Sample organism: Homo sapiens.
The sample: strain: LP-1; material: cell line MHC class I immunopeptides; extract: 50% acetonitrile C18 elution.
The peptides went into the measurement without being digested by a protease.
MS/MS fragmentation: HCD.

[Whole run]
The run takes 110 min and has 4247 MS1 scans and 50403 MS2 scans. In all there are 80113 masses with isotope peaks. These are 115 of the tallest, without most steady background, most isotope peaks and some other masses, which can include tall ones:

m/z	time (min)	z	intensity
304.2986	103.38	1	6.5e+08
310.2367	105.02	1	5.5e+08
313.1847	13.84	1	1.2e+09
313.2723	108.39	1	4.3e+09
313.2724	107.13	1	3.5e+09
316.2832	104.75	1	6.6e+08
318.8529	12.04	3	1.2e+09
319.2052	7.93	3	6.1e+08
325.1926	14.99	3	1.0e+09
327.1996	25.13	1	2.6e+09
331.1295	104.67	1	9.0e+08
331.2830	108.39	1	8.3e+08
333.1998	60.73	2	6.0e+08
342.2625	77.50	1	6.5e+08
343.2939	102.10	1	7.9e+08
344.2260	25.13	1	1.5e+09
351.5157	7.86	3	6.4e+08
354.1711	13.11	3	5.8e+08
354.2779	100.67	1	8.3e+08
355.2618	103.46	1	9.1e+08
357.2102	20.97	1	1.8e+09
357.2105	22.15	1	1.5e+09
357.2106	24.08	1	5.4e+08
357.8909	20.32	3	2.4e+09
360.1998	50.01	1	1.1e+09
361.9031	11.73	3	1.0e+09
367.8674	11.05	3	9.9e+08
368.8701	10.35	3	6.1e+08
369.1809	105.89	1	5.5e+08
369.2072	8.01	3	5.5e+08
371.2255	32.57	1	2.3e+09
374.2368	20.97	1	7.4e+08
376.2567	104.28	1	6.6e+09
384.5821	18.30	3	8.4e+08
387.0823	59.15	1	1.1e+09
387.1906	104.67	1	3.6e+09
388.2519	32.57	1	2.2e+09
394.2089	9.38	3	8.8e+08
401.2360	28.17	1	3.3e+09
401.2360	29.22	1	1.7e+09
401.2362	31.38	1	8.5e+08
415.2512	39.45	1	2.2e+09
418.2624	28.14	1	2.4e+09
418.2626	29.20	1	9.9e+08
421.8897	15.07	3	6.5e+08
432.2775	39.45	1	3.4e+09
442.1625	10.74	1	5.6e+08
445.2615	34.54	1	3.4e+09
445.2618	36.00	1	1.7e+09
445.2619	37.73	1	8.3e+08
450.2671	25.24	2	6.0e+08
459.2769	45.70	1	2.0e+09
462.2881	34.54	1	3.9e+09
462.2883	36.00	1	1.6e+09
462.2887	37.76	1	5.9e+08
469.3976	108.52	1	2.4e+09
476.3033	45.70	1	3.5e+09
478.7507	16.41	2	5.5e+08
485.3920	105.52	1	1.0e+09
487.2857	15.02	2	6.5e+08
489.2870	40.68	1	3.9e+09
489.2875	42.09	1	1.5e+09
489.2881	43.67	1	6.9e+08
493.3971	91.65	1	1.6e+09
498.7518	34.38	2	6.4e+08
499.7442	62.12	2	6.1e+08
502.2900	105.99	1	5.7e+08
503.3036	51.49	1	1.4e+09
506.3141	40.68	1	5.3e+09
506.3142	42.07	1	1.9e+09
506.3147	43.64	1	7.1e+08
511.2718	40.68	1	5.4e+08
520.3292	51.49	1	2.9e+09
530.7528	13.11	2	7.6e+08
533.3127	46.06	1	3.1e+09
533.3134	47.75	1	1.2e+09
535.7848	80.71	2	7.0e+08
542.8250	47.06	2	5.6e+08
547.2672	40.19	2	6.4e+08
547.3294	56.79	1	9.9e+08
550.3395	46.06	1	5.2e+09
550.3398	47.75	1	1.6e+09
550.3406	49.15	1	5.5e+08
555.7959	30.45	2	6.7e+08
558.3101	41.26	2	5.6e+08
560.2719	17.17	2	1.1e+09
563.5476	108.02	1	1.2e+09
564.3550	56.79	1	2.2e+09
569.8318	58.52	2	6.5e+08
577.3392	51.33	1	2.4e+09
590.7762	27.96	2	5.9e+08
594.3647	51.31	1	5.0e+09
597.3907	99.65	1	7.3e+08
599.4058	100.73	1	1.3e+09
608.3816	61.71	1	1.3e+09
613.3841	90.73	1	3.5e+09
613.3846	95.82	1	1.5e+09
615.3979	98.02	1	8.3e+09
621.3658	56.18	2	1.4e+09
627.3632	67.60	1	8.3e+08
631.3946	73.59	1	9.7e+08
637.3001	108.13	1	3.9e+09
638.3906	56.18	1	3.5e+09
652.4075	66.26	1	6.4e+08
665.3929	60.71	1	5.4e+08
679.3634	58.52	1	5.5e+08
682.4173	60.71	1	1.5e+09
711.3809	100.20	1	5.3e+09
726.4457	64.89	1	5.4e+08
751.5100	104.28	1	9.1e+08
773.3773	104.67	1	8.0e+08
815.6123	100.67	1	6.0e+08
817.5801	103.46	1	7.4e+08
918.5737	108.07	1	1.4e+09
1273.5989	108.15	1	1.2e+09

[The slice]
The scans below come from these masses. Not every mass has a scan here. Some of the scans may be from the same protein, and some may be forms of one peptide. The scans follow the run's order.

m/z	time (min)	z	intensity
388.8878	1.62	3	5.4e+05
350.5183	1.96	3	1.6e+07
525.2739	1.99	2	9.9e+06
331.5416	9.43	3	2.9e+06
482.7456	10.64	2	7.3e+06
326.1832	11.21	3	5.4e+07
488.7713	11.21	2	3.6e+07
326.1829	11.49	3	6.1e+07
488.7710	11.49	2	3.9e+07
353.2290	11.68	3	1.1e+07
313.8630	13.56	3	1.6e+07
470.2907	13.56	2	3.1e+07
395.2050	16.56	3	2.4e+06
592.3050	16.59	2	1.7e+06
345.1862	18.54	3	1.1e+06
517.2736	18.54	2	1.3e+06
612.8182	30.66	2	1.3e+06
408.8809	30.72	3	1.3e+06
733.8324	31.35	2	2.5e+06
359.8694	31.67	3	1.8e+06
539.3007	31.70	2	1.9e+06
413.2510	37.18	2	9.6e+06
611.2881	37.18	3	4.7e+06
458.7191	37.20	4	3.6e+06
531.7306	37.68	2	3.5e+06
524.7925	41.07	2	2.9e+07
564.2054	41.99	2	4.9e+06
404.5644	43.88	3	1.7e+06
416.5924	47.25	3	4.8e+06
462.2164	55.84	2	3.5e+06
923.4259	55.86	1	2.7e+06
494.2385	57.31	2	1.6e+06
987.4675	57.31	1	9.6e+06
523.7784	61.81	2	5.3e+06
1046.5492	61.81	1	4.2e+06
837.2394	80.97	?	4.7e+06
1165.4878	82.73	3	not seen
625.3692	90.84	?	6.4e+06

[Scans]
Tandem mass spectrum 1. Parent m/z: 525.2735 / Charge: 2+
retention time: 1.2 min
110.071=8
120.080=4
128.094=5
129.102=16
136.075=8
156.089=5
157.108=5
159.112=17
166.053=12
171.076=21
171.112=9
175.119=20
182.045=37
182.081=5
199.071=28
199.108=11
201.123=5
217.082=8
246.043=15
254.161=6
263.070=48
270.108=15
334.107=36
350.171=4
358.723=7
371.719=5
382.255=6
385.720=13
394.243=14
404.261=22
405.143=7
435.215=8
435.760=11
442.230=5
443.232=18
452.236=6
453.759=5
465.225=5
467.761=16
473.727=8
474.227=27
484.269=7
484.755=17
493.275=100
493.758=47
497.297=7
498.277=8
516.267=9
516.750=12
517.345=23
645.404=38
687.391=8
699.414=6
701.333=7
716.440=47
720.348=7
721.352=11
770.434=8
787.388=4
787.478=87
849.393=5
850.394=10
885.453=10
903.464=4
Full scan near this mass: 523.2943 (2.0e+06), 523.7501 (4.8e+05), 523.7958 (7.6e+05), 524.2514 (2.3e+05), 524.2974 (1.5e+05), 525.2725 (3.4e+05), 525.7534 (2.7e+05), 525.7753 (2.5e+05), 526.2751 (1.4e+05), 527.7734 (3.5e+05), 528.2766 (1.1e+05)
Candidate peptides:
- DM(+15.99)AAQITKR, probability 99%
From: HLA class I histocompatibility antigen, A alpha chain (HLA-A, P04439) (or a close relative)
Matched peaks: 157.11 is y1-H2O, 175.12 is y1, 199.07 is b2-CH4SO, 263.07 is b2, 270.11 is b3-CH4SO, 334.11 is b3, 358.72 is y6++, 394.24 is y7++, 404.26 is y3, 405.14 is b4, 435.76 is y8-CH4SO++, 467.76 is y8++, 493.28 is precursor-CH4SO++, 516.27 is precursor-H2O++, 517.35 is y4, 645.40 is y5, 699.41 is y6-NH3, 716.44 is y6, 787.48 is y7

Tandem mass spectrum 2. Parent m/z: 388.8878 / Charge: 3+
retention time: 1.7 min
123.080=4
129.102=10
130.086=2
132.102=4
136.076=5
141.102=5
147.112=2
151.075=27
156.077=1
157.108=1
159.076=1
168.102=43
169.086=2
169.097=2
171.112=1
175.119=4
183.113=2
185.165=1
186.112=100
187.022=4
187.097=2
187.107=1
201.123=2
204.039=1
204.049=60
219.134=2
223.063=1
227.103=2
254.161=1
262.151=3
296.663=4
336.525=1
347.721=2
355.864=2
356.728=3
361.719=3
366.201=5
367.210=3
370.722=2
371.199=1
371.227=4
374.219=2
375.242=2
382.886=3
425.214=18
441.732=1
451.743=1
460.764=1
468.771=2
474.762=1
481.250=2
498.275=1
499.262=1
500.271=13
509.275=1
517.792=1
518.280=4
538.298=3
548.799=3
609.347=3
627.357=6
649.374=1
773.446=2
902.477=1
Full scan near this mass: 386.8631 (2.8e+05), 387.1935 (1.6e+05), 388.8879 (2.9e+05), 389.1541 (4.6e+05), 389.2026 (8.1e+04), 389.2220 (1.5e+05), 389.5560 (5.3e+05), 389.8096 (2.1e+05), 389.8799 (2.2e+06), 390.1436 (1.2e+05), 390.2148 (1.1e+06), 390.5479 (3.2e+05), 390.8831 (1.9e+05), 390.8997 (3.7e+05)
Candidate peptides:
- EVRNKIYSR, probability 99%
From: Neurobeachin-like protein 1 (NBEAL1, Q6ZS30)
Matched peaks: 136.08 is Imm-Y, 157.11 is y1-H2O, 175.12 is y1, 201.12 is a2, 262.15 is y2, 361.72 is b6-H2O++, 367.21 is b3-H2O, 370.72 is b6++, 382.89 is precursor-H2O+++, 425.21 is y3, 468.77 is y7++, 481.25 is b4-H2O, 499.26 is b4, 538.30 is y4, 609.35 is b5-H2O, 627.36 is b5

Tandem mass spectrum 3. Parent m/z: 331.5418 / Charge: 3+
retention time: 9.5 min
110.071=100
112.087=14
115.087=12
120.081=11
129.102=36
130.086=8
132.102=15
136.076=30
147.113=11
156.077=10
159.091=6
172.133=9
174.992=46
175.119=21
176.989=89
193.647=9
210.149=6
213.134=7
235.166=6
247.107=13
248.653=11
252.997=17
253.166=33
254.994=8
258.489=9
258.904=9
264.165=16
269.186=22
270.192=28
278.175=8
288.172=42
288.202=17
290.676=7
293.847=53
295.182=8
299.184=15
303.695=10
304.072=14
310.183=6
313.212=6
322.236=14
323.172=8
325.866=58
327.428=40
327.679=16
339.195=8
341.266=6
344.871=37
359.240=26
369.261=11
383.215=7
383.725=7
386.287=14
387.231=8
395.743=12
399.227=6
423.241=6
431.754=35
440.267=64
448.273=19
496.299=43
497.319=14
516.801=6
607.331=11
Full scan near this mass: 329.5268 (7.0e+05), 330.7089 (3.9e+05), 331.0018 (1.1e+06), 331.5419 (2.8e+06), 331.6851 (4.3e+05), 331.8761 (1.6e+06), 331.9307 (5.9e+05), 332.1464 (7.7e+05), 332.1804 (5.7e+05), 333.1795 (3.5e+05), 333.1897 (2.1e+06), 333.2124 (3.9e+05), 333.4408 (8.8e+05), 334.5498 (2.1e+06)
Candidate peptides:
- LRVQHRAL, probability 99%
From: Helicase MOV-10 (MOV10, Q9HCE1)
Matched peaks: 110.07 is Imm-H, 112.09 is Imm-R-NH3, 132.10 is y1, 248.65 is y4++, 253.17 is b2-NH3, 270.19 is b2, 293.85 is y7+++, 325.87 is precursor-NH3+++, 341.27 is a3, 359.24 is y3, 369.26 is b3, 387.23 is b6-NH3++, 395.74 is b6++, 431.75 is y7-NH3++, 440.27 is y7++, 496.30 is y4, 497.32 is b4, 607.33 is y5-NH3

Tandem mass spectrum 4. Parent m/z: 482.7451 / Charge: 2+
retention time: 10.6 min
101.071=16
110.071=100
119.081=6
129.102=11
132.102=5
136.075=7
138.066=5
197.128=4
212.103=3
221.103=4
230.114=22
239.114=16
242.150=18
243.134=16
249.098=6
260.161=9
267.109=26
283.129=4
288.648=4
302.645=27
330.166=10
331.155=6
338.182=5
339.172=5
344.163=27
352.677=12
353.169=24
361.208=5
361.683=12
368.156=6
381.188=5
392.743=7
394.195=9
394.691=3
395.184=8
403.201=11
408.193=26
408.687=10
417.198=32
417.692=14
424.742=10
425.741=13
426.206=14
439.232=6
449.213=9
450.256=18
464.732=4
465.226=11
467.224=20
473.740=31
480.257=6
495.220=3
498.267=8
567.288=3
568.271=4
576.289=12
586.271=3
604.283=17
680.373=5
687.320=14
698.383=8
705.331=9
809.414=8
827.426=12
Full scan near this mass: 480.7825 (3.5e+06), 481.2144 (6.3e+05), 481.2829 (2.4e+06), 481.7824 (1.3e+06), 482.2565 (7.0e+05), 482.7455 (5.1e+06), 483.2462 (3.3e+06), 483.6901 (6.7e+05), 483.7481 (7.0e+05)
Candidate peptides:
- HETVHTQL, probability 99%
From: Zinc finger FYVE domain-containing protein 1 (ZFYVE1, Q9HBF4)
Matched peaks: 101.07 is Imm-Q, 110.07 is Imm-H, 132.10 is y1, 212.10 is int. TQ-H2O, 230.11 is int. TQ, 239.11 is a2, 242.15 is y2-H2O, 243.13 is y2-NH3, 249.10 is b2-H2O, 260.16 is y2, 267.11 is b2, 302.65 is b5++, 330.17 is int. ETV, 338.18 is int. TVH, 344.16 is b6-H2O++, 353.17 is b6++, 361.21 is y3, 368.16 is b3, 408.19 is b7-H2O++, 408.69 is b7-NH3++, 417.20 is b7++, 439.23 is a4, 449.21 is b4-H2O, 467.22 is b4, 473.74 is precursor-H2O++, 480.26 is y4-H2O, 498.27 is y4, 576.29 is a5, 586.27 is b5-H2O, 604.28 is b5, 680.37 is y6-H2O, 687.32 is b6-H2O, 698.38 is y6, 705.33 is b6, 809.41 is y7-H2O, 827.43 is y7

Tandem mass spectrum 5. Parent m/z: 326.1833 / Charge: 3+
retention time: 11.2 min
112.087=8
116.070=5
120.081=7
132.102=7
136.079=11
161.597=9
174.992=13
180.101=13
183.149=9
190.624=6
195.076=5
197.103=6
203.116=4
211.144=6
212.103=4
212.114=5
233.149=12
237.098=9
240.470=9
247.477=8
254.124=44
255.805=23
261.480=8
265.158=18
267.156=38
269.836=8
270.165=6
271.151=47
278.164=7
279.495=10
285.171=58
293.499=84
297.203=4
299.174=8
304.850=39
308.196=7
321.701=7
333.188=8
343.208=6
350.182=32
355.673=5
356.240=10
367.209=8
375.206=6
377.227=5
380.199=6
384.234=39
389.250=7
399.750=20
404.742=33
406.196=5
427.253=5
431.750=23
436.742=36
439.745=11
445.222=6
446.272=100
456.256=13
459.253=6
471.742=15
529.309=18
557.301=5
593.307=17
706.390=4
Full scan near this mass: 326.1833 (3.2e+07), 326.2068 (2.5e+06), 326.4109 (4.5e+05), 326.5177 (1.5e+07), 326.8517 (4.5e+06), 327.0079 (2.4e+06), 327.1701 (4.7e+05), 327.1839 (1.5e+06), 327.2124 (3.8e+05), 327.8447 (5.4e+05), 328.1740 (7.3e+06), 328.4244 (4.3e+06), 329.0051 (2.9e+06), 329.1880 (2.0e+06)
Candidate peptides:
- NRLM(+15.99)GRTL, probability 99%
From: BAG family molecular chaperone regulator 2 (BAG2, O95816)
Matched peaks: 112.09 is Imm-R-NH3, 132.10 is y1, 136.08 is b2++, 233.15 is y2, 254.12 is b2-NH3, 271.15 is b2, 304.85 is precursor-CH4SO+++, 356.24 is a3, 367.21 is b3-NH3, 384.23 is b3, 389.25 is y3, 399.75 is y7-CH4SO++, 431.75 is y7++, 446.27 is y4, 529.31 is y5-CH4SO, 593.31 is y5, 706.39 is y6

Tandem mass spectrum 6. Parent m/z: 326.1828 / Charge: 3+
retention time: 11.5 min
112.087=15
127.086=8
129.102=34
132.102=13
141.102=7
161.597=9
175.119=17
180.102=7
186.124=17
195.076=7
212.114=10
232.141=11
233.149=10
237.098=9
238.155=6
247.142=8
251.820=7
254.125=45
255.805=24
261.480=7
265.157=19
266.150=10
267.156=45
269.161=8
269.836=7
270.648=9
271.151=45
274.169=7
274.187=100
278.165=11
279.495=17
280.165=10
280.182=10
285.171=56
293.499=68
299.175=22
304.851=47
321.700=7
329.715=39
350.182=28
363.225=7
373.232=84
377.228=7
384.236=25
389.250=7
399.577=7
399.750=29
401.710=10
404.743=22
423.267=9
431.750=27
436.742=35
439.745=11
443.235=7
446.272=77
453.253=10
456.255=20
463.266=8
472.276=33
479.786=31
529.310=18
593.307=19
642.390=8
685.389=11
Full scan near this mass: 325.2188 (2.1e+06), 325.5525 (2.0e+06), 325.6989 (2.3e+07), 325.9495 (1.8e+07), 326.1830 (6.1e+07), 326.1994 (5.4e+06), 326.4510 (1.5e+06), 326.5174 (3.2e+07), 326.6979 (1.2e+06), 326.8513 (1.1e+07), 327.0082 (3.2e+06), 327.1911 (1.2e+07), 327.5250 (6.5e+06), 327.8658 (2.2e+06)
The same precursor as scan 5 and at about the same time. Shared peaks include scan 5's b2, b3, y1, y2, y3, y4, y5 and y7++.
Candidate peptides:
- NRLM(+15.99)GRTL, probability 99%
From: BAG family molecular chaperone regulator 2 (BAG2, O95816)
Matched peaks: 112.09 is Imm-R-NH3, 132.10 is y1, 186.12 is y3-H2O++, 233.15 is y2, 254.13 is b2-NH3, 271.15 is b2, 304.85 is precursor-CH4SO+++, 384.24 is b3, 389.25 is y3, 399.75 is y7-CH4SO++, 431.75 is y7++, 446.27 is y4, 529.31 is y5-CH4SO, 593.31 is y5, 642.39 is y6-CH4SO

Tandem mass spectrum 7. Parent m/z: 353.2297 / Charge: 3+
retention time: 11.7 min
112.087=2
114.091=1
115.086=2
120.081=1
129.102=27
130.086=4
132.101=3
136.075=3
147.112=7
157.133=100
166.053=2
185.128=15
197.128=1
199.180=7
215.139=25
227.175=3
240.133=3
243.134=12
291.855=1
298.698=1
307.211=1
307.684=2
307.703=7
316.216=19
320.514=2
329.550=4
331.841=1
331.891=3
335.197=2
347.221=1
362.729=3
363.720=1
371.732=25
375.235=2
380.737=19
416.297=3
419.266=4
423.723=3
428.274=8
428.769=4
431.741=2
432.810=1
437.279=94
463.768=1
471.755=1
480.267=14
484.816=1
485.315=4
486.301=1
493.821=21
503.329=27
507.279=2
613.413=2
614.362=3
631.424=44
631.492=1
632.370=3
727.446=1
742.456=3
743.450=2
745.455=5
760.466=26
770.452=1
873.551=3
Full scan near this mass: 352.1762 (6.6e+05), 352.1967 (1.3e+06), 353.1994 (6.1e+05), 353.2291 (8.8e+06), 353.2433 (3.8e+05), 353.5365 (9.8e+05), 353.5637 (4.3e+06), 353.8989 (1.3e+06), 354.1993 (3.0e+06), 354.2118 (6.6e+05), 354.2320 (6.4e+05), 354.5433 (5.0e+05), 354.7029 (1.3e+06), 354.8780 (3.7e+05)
Candidate peptides:
- AILEKSRLK, probability 99%
From: Pre-mRNA-processing factor 6 (PRPF6, O94906)
Matched peaks: 112.09 is Imm-R-NH3, 129.10 is y1-H2O, 130.09 is y1-NH3, 147.11 is y1, 157.13 is a2, 185.13 is b2, 199.18 is int. IL-CO, 215.14 is int. LE-CO, 227.18 is int. IL, 243.13 is int. LE, 291.86 is y7+++, 307.21 is y5-H2O++, 307.70 is y5-NH3++, 316.22 is y5++, 329.55 is y8+++, 347.22 is precursor-H2O+++, 371.73 is y6-H2O++, 380.74 is y6++, 416.30 is y3, 428.27 is y7-H2O++, 428.77 is y7-NH3++, 437.28 is y7++, 484.82 is y8-H2O++, 485.32 is y4-H2O, 486.30 is y4-NH3, 493.82 is y8++, 503.33 is y4, 613.41 is y5-H2O, 631.42 is y5, 742.46 is y6-H2O, 760.47 is y6, 873.55 is y7

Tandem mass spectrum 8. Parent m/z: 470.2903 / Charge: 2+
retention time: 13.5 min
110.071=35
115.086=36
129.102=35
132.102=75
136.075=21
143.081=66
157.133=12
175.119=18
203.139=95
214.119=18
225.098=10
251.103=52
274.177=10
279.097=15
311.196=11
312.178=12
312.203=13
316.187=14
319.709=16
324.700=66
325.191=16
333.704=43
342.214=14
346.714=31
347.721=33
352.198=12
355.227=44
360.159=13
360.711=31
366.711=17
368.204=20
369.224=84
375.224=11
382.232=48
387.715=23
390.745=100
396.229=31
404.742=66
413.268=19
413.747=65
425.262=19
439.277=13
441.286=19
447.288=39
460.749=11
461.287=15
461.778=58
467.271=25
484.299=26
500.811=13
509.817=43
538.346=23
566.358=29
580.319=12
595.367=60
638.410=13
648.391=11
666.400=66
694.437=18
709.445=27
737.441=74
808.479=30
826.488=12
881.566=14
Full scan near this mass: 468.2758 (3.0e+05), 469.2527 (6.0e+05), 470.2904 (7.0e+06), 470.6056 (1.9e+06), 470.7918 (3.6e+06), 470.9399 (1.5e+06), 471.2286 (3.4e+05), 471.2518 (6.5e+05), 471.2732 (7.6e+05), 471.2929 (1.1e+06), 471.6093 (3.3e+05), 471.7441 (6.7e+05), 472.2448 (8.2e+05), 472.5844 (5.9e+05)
Candidate peptides:
- NPRVKAAAL, probability 99%
From: Serine palmitoyltransferase 1 (SPTLC1, O15269)
Matched peaks: 115.09 is int. AA-CO, 132.10 is y1, 143.08 is int. AA, 203.14 is y2, 214.12 is int. AAA, 274.18 is y3, 324.70 is b6-H2O++, 325.19 is b6-NH3++, 333.70 is b6++, 342.21 is int. KAAA, 360.71 is b7-NH3++, 368.20 is b3, 369.22 is b7++, 396.23 is b8-NH3++, 404.74 is b8++, 413.27 is y8++, 439.28 is a4, 461.29 is precursor-H2O++, 461.78 is precursor-NH3++, 467.27 is b4, 595.37 is b5, 638.41 is a6, 648.39 is b6-H2O, 666.40 is b6, 709.45 is a7, 737.44 is b7, 808.48 is b8

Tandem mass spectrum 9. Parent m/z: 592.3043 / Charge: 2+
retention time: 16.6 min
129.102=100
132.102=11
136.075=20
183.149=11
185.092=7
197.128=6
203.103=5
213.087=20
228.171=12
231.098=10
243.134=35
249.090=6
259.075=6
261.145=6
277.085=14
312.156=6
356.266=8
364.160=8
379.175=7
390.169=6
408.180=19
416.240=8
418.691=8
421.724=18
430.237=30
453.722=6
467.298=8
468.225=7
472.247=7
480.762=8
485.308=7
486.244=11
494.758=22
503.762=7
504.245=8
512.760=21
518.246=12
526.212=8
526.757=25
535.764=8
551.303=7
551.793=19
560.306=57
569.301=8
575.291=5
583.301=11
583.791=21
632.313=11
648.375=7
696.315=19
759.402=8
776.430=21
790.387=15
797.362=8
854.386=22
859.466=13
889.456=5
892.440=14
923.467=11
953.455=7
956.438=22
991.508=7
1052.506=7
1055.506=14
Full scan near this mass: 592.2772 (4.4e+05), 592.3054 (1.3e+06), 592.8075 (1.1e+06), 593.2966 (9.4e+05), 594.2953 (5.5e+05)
Candidate peptides:
- KVKEYQM(+15.99)EL, probability 99%
From: DNA repair protein RAD50 (RAD50, Q92878)
Matched peaks: 132.10 is y1, 136.08 is Imm-Y, 228.17 is b2, 243.13 is y2-H2O, 261.15 is y2, 356.27 is b3, 390.17 is y3-H2O, 408.18 is y3, 453.72 is b7-NH3++, 467.30 is b4-H2O, 485.31 is b4, 518.25 is b8-NH3++, 526.76 is b8++, 560.31 is precursor-CH4SO++, 583.30 is precursor-H2O++, 583.79 is precursor-NH3++, 648.38 is b5, 759.40 is b6-NH3, 776.43 is b6, 859.47 is b7-CH4SO, 892.44 is y7-CH4SO, 923.47 is b7, 956.44 is y7, 991.51 is y8-CH4SO, 1052.51 is b8, 1055.51 is y8

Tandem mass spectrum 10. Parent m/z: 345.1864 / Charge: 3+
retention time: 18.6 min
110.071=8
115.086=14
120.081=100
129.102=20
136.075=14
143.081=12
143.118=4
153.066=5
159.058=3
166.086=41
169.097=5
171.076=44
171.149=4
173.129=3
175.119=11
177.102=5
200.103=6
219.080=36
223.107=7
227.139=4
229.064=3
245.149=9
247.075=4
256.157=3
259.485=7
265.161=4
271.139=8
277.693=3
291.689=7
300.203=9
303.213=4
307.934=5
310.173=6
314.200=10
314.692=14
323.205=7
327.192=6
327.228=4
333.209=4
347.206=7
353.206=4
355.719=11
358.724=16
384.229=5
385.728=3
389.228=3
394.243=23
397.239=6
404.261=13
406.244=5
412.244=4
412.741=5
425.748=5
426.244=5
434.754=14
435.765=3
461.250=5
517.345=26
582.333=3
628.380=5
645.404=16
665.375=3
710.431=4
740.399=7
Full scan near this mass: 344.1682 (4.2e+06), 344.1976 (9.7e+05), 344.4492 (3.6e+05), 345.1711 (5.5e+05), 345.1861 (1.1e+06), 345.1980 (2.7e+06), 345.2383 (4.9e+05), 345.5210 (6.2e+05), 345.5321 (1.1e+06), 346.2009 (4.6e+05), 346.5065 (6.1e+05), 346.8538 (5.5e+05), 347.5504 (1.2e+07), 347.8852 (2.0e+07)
Compared with scan 1, the neutral mass is about 16.00 Da lighter. Recurring here: that scan's y1, y3, y4, y5, y6++ and y7++. Moved by the same mass: that scan's b2 to 247.08.
Candidate peptides:
- DMAAQITKR, probability 99%
From: HLA class I histocompatibility antigen, A alpha chain (HLA-A, P04439) (or a close relative)
Matched peaks: 175.12 is y1, 219.08 is a2, 229.06 is b2-H2O, 247.08 is b2, 271.14 is int. AAQ, 303.21 is y2, 314.20 is y5-H2O++, 314.69 is y5-NH3++, 323.21 is y5++, 358.72 is y6++, 385.73 is y7-NH3++, 394.24 is y7++, 404.26 is y3, 517.35 is y4, 628.38 is y5-NH3, 645.40 is y5

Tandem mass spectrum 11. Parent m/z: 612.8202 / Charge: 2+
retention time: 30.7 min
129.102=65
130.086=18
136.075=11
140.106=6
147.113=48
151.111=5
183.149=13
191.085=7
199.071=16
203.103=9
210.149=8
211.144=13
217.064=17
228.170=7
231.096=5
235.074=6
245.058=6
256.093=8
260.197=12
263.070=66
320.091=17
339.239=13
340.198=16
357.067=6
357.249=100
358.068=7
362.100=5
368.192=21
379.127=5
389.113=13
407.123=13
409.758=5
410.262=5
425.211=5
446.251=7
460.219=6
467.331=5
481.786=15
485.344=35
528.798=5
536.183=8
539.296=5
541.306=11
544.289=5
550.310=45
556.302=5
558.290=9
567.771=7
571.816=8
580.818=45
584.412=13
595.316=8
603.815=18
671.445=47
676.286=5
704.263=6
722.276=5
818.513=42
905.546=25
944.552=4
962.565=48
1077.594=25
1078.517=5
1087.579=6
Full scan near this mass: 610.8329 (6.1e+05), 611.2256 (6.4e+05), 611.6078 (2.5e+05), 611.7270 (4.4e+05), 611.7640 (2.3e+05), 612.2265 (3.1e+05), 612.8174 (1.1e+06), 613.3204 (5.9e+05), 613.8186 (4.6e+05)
Candidate peptides:
- M(+15.99)DGSFSVKPLK, probability 99%
From: E3 ubiquitin-protein ligase MGRN1 (MGRN1, O60291)
Matched peaks: 129.10 is y1-H2O, 130.09 is y1-NH3, 147.11 is y1, 183.15 is int. PL-CO, 199.07 is b2-CH4SO, 211.14 is int. PL, 228.17 is int. VK, 235.07 is a2, 245.06 is b2-H2O, 256.09 is b3-CH4SO, 260.20 is y2, 263.07 is b2, 320.09 is b3, 339.24 is y3-H2O, 357.25 is y3, 379.13 is a4, 389.11 is b4-H2O, 407.12 is b4, 409.76 is y7++, 467.33 is y4-H2O, 481.79 is y9++, 485.34 is y4, 536.18 is b5-H2O, 539.30 is y10++, 580.82 is precursor-CH4SO++, 584.41 is y5, 603.82 is precursor-H2O++, 671.45 is y6, 722.28 is b7-H2O, 818.51 is y7, 905.55 is y8, 944.55 is y9-H2O, 962.57 is y9, 1077.59 is y10, 1078.52 is b10

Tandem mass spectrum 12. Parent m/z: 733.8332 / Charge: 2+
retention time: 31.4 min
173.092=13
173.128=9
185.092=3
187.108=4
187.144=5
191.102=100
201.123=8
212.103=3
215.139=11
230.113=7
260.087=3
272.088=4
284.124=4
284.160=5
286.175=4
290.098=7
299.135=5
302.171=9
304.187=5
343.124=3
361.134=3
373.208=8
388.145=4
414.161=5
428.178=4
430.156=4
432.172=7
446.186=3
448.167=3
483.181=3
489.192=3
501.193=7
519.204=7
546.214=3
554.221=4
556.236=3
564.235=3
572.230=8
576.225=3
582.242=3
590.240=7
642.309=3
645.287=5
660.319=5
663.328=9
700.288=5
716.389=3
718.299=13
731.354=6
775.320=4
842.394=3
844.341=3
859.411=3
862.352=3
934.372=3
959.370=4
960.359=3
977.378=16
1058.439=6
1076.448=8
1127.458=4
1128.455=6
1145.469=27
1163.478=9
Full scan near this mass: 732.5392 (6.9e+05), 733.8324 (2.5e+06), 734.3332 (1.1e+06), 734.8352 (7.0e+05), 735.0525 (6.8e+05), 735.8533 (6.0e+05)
Candidate peptides:
- AASSDSAQGSDVSLTA, probability 99%
From: HLA class I histocompatibility antigen, A alpha chain (HLA-A, P04439)
Matched peaks: 173.09 is y2-H2O, 173.13 is int. SL-CO, 187.11 is int. VS, 187.14 is int. LT-CO, 191.10 is y2, 201.12 is int. SL, 212.10 is b3-H2O, 215.14 is int. LT, 230.11 is b3, 260.09 is int. GSD, 272.09 is int. SSD-H2O, 284.16 is int. SLT-H2O, 286.18 is y3-H2O, 290.10 is int. SSD, 299.14 is b4-H2O, 302.17 is int. SLT, 304.19 is y3, 361.13 is int. ASSD, 373.21 is y4-H2O, 388.15 is int. QGSD, 414.16 is b5-H2O, 432.17 is b5, 501.19 is b6-H2O, 519.20 is b6, 572.23 is b7-H2O, 590.24 is b7, 700.29 is b8-H2O, 718.30 is b8, 731.35 is y8-H2O, 775.32 is b9, 844.34 is b10-H2O, 859.41 is y9-H2O, 862.35 is b10, 959.37 is b11-H2O, 960.36 is b11-NH3, 977.38 is b11, 1058.44 is b12-H2O, 1076.45 is b12, 1145.47 is b13-H2O, 1163.48 is b13

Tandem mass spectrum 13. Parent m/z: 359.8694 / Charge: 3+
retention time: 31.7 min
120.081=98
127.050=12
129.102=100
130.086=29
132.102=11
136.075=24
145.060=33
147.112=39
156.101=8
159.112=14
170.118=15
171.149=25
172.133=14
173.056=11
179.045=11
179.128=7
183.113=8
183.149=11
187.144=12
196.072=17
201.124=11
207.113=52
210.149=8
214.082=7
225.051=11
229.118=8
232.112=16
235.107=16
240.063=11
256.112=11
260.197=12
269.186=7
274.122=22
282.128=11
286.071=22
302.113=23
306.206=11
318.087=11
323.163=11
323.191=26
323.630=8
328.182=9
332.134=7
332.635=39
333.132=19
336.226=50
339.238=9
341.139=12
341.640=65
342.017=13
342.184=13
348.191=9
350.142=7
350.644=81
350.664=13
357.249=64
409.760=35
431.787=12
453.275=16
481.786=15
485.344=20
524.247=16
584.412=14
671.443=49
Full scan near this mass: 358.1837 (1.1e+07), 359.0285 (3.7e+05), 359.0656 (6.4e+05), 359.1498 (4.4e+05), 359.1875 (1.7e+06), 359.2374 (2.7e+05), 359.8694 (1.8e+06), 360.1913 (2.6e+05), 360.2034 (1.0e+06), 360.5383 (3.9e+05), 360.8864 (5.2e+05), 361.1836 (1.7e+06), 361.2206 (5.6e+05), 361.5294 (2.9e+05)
Relative to scan 11, the neutral mass is about 147.04 Da lighter. Shared peaks include scan 11's y1, y2, y3, y4, y5, y6, y7++ and y9++. Shifted by that mass: scan 11's b3 to 173.06 (b2 here).
Candidate peptides:
- DGSFSVKPLK, probability 99%
From: E3 ubiquitin-protein ligase MGRN1 (MGRN1, O60291)
Matched peaks: 120.08 is Imm-F, 129.10 is y1-H2O, 130.09 is y1-NH3, 145.06 is a2, 147.11 is y1, 173.06 is b2, 179.13 is y3++, 260.20 is y2, 336.23 is y6++, 339.24 is y3-H2O, 357.25 is y3, 409.76 is y7++, 453.28 is y8++, 481.79 is y9++, 485.34 is y4, 584.41 is y5, 671.44 is y6

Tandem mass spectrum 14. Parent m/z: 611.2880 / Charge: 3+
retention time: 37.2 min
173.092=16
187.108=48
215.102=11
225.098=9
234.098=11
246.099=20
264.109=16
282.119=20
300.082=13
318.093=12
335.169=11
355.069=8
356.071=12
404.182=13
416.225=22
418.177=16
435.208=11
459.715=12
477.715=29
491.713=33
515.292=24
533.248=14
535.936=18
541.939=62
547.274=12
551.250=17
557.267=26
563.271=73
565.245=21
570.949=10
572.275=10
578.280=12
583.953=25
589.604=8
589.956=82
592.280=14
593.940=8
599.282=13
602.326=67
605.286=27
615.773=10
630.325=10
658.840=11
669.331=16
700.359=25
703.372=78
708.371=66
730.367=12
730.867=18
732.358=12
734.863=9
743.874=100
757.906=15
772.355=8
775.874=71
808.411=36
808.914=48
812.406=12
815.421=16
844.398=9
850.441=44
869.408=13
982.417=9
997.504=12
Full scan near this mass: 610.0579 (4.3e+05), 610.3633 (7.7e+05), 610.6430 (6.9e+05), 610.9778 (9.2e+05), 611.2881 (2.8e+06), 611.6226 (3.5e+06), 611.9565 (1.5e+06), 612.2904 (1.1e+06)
Candidate peptides:
- GSHSM(+15.99)RYFFTSVSRPG, probability 99%
From: HLA class I histocompatibility antigen, A alpha chain (HLA-A, P04439)
Matched peaks: 173.09 is y2, 264.11 is b3-H2O, 282.12 is b3, 416.23 is y4, 418.18 is b7++, 491.71 is b8++, 515.29 is y5, 563.27 is y14+++, 565.25 is b9++, 572.28 is y10-NH3++, 589.96 is precursor-CH4SO+++, 592.28 is y15+++, 602.33 is y6, 605.29 is precursor-H2O+++, 615.77 is b10++, 658.84 is y11++, 700.36 is y12-CH4SO++, 703.37 is y7, 732.36 is y12++, 743.87 is y13-CH4SO++, 775.87 is y13++, 812.41 is y14-CH4SO++, 844.40 is y14++, 850.44 is y8, 982.42 is b8, 997.50 is y9

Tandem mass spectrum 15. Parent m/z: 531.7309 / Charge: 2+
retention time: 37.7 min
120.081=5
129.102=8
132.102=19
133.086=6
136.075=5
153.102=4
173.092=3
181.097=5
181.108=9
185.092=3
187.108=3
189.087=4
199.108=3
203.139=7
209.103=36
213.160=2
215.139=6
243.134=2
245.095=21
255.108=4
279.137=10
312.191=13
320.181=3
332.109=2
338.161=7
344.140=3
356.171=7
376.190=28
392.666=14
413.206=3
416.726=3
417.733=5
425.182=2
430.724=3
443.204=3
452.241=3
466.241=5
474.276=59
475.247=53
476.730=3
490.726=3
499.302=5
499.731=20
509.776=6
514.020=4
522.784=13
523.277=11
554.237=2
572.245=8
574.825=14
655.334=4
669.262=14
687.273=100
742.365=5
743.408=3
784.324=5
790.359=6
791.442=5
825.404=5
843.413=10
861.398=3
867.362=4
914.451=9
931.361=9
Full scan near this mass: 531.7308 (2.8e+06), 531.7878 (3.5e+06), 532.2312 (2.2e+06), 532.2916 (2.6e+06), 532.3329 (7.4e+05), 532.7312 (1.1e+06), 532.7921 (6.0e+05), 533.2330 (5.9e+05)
Candidate peptides:
- HAFSEDPM(+15.99)L, probability 99%
From: Constitutive coactivator of PPAR-gamma-like protein 2 (FAM120C, Q9NX05)
Matched peaks: 120.08 is Imm-F, 132.10 is y1, 181.11 is a2, 209.10 is b2, 215.14 is y2-CH4SO, 245.10 is int. PM(+15.99), 279.14 is y2, 312.19 is y3-CH4SO, 332.11 is int. SED, 338.16 is b3-H2O, 344.14 is b6++, 356.17 is b3, 376.19 is y3, 392.67 is b7++, 443.20 is b4, 499.73 is precursor-CH4SO++, 554.24 is b5-H2O, 572.25 is b5, 669.26 is b6-H2O, 687.27 is b6, 784.32 is b7, 790.36 is y7-CH4SO, 861.40 is y8-CH4SO, 867.36 is b8-CH4SO, 931.36 is b8

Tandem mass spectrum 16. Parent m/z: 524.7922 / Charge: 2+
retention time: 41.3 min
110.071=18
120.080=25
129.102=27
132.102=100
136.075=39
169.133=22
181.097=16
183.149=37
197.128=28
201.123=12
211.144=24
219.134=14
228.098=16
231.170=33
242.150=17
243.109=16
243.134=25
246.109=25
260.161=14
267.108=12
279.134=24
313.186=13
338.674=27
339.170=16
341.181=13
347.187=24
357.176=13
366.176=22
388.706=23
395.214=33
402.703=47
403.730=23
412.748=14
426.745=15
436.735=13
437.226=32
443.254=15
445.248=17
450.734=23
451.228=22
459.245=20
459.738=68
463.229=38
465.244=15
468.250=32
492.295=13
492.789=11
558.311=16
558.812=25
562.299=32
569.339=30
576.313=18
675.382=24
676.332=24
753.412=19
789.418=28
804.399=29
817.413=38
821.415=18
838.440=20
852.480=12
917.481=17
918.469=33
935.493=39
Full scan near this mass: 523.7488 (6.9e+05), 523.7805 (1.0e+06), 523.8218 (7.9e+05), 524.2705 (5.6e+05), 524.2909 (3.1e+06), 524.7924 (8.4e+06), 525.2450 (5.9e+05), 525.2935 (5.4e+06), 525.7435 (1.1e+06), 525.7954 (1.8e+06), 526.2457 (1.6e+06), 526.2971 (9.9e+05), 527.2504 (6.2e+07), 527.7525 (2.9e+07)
Candidate peptides:
- LPVEHVNQL, probability 99%
From: ZZ-type zinc finger-containing protein 3 (ZZZ3, Q8IYH5)
Matched peaks: 110.07 is Imm-H, 132.10 is y1, 183.15 is a2, 211.14 is b2, 242.15 is y2-H2O, 243.13 is y2-NH3, 260.16 is y2, 357.18 is y3-NH3, 366.18 is int. VEH, 395.21 is b7++, 450.73 is b8-NH3++, 459.25 is b8++, 459.74 is y8-NH3++, 463.23 is int. PVEH, 465.24 is int. VEHV, 468.25 is y8++, 562.30 is int. PVEHV, 576.31 is b5, 675.38 is b6, 789.42 is b7, 821.42 is y7-NH3, 838.44 is y7, 917.48 is b8, 918.47 is y8-NH3, 935.49 is y8

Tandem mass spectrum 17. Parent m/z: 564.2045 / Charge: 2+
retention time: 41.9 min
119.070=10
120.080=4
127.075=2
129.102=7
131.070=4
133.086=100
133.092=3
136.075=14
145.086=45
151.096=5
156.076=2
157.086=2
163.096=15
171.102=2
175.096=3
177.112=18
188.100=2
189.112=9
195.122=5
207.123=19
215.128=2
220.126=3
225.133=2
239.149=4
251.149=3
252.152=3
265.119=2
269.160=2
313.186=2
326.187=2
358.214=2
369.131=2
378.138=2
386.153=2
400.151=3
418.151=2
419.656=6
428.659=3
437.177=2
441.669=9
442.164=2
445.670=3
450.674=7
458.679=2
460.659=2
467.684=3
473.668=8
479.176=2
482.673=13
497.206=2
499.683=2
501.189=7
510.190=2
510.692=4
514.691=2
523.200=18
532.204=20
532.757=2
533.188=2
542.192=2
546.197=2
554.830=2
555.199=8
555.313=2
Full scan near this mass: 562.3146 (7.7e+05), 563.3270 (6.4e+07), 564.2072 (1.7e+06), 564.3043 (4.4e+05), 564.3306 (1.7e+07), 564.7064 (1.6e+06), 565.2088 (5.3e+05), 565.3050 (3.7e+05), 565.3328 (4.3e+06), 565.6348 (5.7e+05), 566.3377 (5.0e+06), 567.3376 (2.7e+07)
Candidate peptides: no confident match

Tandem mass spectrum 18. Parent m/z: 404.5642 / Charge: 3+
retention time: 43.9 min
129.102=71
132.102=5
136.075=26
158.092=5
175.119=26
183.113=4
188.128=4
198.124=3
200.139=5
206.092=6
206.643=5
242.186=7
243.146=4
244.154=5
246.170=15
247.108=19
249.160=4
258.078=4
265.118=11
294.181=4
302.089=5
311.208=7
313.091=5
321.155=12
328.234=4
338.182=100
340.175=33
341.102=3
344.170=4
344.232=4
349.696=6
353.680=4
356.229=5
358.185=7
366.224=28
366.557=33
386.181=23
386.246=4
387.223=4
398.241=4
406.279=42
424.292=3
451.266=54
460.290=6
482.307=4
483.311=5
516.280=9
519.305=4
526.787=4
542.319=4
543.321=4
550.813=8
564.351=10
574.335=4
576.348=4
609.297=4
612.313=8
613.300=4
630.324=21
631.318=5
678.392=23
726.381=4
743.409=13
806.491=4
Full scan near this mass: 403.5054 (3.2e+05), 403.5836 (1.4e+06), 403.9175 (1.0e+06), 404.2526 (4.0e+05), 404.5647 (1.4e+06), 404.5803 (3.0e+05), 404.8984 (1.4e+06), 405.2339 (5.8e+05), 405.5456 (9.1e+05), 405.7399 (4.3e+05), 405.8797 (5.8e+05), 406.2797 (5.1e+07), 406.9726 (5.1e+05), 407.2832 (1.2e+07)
Candidate peptides:
- EYLKNIIYR, probability 99%
From: GRIP and coiled-coil domain-containing protein 1 (GCC1, Q96CN9)
Matched peaks: 136.08 is Imm-Y, 158.09 is y1-NH3, 175.12 is y1, 242.19 is int. LK, 243.15 is int. KN, 265.12 is a2, 321.16 is y2-NH3, 338.18 is y2, 356.23 is int. LKN, 451.27 is y3, 460.29 is y7++, 516.28 is b4-H2O, 564.35 is y4, 630.32 is b5-H2O, 678.39 is y5, 743.41 is b6-H2O, 806.49 is y6

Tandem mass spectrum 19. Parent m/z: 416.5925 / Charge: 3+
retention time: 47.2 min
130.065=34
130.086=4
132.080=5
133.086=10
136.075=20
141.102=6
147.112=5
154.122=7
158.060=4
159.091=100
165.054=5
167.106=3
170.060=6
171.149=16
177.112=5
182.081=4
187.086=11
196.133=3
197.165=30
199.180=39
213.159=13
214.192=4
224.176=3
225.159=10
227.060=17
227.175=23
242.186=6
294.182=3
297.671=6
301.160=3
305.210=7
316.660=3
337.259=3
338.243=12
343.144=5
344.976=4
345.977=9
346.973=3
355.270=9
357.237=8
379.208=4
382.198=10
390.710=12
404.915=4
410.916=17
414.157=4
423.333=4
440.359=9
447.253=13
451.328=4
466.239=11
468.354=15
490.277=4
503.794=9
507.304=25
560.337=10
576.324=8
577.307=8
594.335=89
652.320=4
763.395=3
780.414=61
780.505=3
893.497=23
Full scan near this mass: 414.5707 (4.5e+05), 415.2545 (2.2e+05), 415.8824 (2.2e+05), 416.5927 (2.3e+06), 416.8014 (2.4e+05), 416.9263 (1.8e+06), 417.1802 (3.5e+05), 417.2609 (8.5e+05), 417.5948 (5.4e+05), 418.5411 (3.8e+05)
Candidate peptides:
- KILIWSGRFK, probability 99%
From: Protein FAM162A (FAM162A, Q96A26)
Matched peaks: 130.09 is y1-NH3, 147.11 is y1, 159.09 is Imm-W, 199.18 is int. IL-CO, 214.19 is a2, 224.18 is b2-H2O, 225.16 is b2-NH3, 227.18 is int. IL, 242.19 is b2, 294.18 is y2, 297.67 is y5++, 301.16 is int. SGR, 337.26 is b3-H2O, 338.24 is b3-NH3, 355.27 is b3, 382.20 is y6-NH3++, 390.71 is y6++, 410.92 is precursor-NH3+++, 440.36 is a4, 447.25 is y7++, 451.33 is b4-NH3, 468.35 is b4, 490.28 is y4-NH3, 503.79 is y8++, 507.30 is y4, 560.34 is y9++, 576.32 is y5-H2O, 577.31 is y5-NH3, 594.34 is y5, 763.40 is y6-NH3, 780.41 is y6, 893.50 is y7

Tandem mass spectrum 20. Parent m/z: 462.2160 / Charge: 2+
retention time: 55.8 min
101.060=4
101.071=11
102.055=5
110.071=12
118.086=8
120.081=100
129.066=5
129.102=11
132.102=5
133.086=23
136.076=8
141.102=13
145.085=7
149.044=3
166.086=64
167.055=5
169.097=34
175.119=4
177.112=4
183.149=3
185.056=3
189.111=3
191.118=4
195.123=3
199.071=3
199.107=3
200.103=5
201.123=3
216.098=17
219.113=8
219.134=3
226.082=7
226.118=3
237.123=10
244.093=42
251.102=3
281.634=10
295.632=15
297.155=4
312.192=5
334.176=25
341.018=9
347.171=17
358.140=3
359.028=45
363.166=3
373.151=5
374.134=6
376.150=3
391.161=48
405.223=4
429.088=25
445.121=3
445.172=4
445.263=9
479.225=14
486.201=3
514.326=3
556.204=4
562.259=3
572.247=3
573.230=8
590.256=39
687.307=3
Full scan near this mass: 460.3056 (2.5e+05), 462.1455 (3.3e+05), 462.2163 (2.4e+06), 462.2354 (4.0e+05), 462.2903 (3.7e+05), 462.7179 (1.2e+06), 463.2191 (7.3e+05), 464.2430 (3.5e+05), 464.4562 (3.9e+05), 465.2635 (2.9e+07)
Candidate peptides:
- NEFAQPAF, probability 95%
From: E3 ubiquitin-protein ligase Praja-2 (PJA2, O43164)
Matched peaks: 101.07 is Imm-Q, 102.06 is Imm-E, 120.08 is Imm-F, 141.10 is int. PA-CO, 166.09 is y1, 169.10 is int. PA, 200.10 is int. AQ, 216.10 is a2, 219.11 is y2-H2O, 226.08 is b2-H2O, 226.12 is int. QP, 237.12 is y2, 244.09 is b2, 297.16 is int. AQP, 334.18 is y3, 347.17 is int. FAQ, 363.17 is a3, 373.15 is b3-H2O, 374.13 is b3-NH3, 391.16 is b3, 445.17 is b4-NH3, 562.26 is a5, 572.25 is b5-H2O, 573.23 is b5-NH3, 590.26 is b5, 687.31 is b6

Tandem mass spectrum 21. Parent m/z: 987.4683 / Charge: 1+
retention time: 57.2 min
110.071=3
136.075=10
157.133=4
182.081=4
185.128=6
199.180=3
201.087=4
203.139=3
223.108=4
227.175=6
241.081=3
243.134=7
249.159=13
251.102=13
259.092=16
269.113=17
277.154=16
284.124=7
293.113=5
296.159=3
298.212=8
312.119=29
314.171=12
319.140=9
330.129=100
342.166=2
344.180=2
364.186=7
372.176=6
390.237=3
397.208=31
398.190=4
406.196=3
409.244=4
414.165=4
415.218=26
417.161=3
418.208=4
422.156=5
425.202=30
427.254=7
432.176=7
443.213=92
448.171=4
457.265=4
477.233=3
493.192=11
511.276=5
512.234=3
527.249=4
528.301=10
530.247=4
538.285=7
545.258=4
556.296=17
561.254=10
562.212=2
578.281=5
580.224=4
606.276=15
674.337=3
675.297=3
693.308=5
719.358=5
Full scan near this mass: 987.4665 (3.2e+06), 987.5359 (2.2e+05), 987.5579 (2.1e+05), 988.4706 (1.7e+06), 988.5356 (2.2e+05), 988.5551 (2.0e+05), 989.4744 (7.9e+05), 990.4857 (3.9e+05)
Candidate peptides:
- EEAIIYSY, probability 99%
From: Serine palmitoyltransferase 1 (SPTLC1, O15269)
Matched peaks: 136.08 is Imm-Y, 157.13 is int. AI-CO, 182.08 is y1, 185.13 is int. AI, 199.18 is int. II-CO, 201.09 is int. EA, 227.18 is int. II, 249.16 is int. IY-CO, 251.10 is y2-H2O, 259.09 is b2, 269.11 is y2, 277.15 is int. IY, 296.16 is int. EAI-H2O, 298.21 is int. AII, 314.17 is int. EAI, 330.13 is b3, 364.19 is int. IYS, 390.24 is int. IIY, 414.17 is y3-H2O, 415.22 is a4, 425.20 is b4-H2O, 427.25 is int. EAII, 432.18 is y3, 443.21 is b4, 527.25 is y4-H2O, 528.30 is a5, 538.29 is b5-H2O, 545.26 is y4, 556.30 is b5, 719.36 is b6

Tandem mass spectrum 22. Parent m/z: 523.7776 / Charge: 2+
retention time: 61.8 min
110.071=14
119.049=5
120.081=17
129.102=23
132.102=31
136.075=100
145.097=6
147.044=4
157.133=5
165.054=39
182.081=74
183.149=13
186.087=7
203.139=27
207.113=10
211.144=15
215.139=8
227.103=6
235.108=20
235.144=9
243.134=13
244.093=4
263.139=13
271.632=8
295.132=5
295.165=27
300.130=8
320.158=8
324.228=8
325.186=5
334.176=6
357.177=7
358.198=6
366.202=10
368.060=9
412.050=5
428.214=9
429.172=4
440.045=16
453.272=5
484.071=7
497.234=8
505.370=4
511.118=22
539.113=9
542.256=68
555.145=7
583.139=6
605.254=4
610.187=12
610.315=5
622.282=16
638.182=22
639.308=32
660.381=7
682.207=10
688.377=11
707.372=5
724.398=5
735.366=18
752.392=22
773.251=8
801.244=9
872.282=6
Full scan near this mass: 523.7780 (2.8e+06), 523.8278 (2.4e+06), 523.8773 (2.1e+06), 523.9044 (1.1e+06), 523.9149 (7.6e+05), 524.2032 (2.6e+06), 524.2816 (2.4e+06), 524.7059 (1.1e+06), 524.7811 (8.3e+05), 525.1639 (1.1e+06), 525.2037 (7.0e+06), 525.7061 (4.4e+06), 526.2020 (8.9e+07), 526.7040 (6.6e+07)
Candidate peptides:
- LENANPLIY, probability 99%
From: Cytosolic iron-sulfur assembly component 2B (CIAO2B, Q9Y3D0)
Matched peaks: 136.08 is Imm-Y, 182.08 is y1, 183.15 is int. PL-CO, 186.09 is int. NA, 211.14 is int. PL, 215.14 is a2, 243.13 is b2, 244.09 is int. EN, 295.17 is y2, 300.13 is int. NAN, 324.23 is int. PLI, 325.19 is int. NPL, 357.18 is b3, 428.21 is b4, 429.17 is int. ENAN, 542.26 is b5, 622.28 is b6-NH3, 639.31 is b6, 724.40 is a7, 735.37 is b7-NH3, 752.39 is b7

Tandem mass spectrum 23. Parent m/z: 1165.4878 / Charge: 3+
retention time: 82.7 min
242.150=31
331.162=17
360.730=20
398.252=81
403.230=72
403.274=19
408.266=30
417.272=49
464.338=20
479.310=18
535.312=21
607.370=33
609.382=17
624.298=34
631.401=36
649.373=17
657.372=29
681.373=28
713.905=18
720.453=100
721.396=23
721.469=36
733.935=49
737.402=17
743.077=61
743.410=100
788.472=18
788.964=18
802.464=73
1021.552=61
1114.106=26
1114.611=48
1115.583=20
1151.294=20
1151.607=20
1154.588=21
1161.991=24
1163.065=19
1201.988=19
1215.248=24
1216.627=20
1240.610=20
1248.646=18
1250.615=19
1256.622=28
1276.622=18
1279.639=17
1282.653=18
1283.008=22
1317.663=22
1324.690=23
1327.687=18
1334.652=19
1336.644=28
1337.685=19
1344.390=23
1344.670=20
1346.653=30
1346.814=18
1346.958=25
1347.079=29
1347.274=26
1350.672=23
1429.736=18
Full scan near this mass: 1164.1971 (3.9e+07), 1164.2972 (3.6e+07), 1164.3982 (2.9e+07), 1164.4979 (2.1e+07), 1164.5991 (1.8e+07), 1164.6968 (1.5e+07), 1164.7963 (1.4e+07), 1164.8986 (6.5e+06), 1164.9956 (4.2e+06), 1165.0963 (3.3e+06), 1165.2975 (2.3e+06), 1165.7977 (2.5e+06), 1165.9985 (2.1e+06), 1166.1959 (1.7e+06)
Candidate peptides: unidentified

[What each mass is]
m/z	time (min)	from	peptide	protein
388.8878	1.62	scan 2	EVRNKIYSR	NBEAL1
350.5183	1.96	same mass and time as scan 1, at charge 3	DM(+15.99)AAQITKR	HLA-A (or a close relative)
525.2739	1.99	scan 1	DM(+15.99)AAQITKR	HLA-A (or a close relative)
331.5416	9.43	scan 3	LRVQHRAL	MOV10
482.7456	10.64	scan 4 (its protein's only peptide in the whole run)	HETVHTQL	ZFYVE1 (rests on one peptide)
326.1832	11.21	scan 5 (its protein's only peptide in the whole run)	NRLM(+15.99)GRTL	BAG2 (rests on one peptide)
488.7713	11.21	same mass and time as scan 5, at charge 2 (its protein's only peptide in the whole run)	NRLM(+15.99)GRTL	BAG2 (rests on one peptide)
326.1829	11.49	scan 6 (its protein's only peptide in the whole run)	NRLM(+15.99)GRTL	BAG2 (rests on one peptide)
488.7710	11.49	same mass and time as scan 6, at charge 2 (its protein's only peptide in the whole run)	NRLM(+15.99)GRTL	BAG2 (rests on one peptide)
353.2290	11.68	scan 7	AILEKSRLK	PRPF6
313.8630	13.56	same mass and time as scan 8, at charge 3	NPRVKAAAL	SPTLC1
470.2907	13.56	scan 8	NPRVKAAAL	SPTLC1
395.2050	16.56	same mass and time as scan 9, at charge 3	KVKEYQM(+15.99)EL	RAD50
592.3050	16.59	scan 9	KVKEYQM(+15.99)EL	RAD50
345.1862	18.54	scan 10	DMAAQITKR	HLA-A (or a close relative)
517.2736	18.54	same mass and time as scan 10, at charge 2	DMAAQITKR	HLA-A (or a close relative)
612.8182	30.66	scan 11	M(+15.99)DGSFSVKPLK	MGRN1
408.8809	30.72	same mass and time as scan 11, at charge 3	M(+15.99)DGSFSVKPLK	MGRN1
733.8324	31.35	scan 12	AASSDSAQGSDVSLTA	HLA-A
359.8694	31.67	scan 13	DGSFSVKPLK	MGRN1
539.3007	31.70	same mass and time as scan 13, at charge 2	DGSFSVKPLK	MGRN1
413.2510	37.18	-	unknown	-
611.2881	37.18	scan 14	GSHSM(+15.99)RYFFTSVSRPG	HLA-A
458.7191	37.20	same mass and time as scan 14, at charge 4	GSHSM(+15.99)RYFFTSVSRPG	HLA-A
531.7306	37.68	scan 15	HAFSEDPM(+15.99)L	FAM120C
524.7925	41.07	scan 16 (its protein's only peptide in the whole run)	LPVEHVNQL	ZZZ3 (rests on one peptide)
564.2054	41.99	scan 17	unknown	-
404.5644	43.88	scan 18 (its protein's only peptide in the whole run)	EYLKNIIYR	GCC1 (rests on one peptide)
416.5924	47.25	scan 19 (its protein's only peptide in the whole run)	KILIWSGRFK	FAM162A (rests on one peptide)
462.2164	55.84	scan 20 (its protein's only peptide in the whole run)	NEFAQPAF	PJA2 (rests on one peptide)
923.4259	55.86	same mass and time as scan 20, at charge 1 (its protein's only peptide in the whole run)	NEFAQPAF	PJA2 (rests on one peptide)
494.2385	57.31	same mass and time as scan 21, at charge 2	EEAIIYSY	SPTLC1
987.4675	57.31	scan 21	EEAIIYSY	SPTLC1
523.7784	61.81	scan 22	LENANPLIY	CIAO2B
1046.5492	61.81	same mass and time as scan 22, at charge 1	LENANPLIY	CIAO2B
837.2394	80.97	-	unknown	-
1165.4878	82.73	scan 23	unknown	-
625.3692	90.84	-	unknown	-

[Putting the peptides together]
- Scans 1, 10, 12 and 14: 3 peptides of HLA class I histocompatibility antigen, A alpha chain (HLA-A, P04439). These scans cover residues 25-40, 161-169 and 347-362 of its 365 residues. 1 of the peptides could also come from a close relative.
- Scans 8 and 21: 2 peptides of Serine palmitoyltransferase 1 (SPTLC1, O15269). These scans cover residues 114-122 and 159-166 of its 473 residues.
- Scans 11 and 13: 2 peptides of E3 ubiquitin-protein ligase MGRN1 (MGRN1, O60291). These scans cover residues 228-238 of its 552 residues.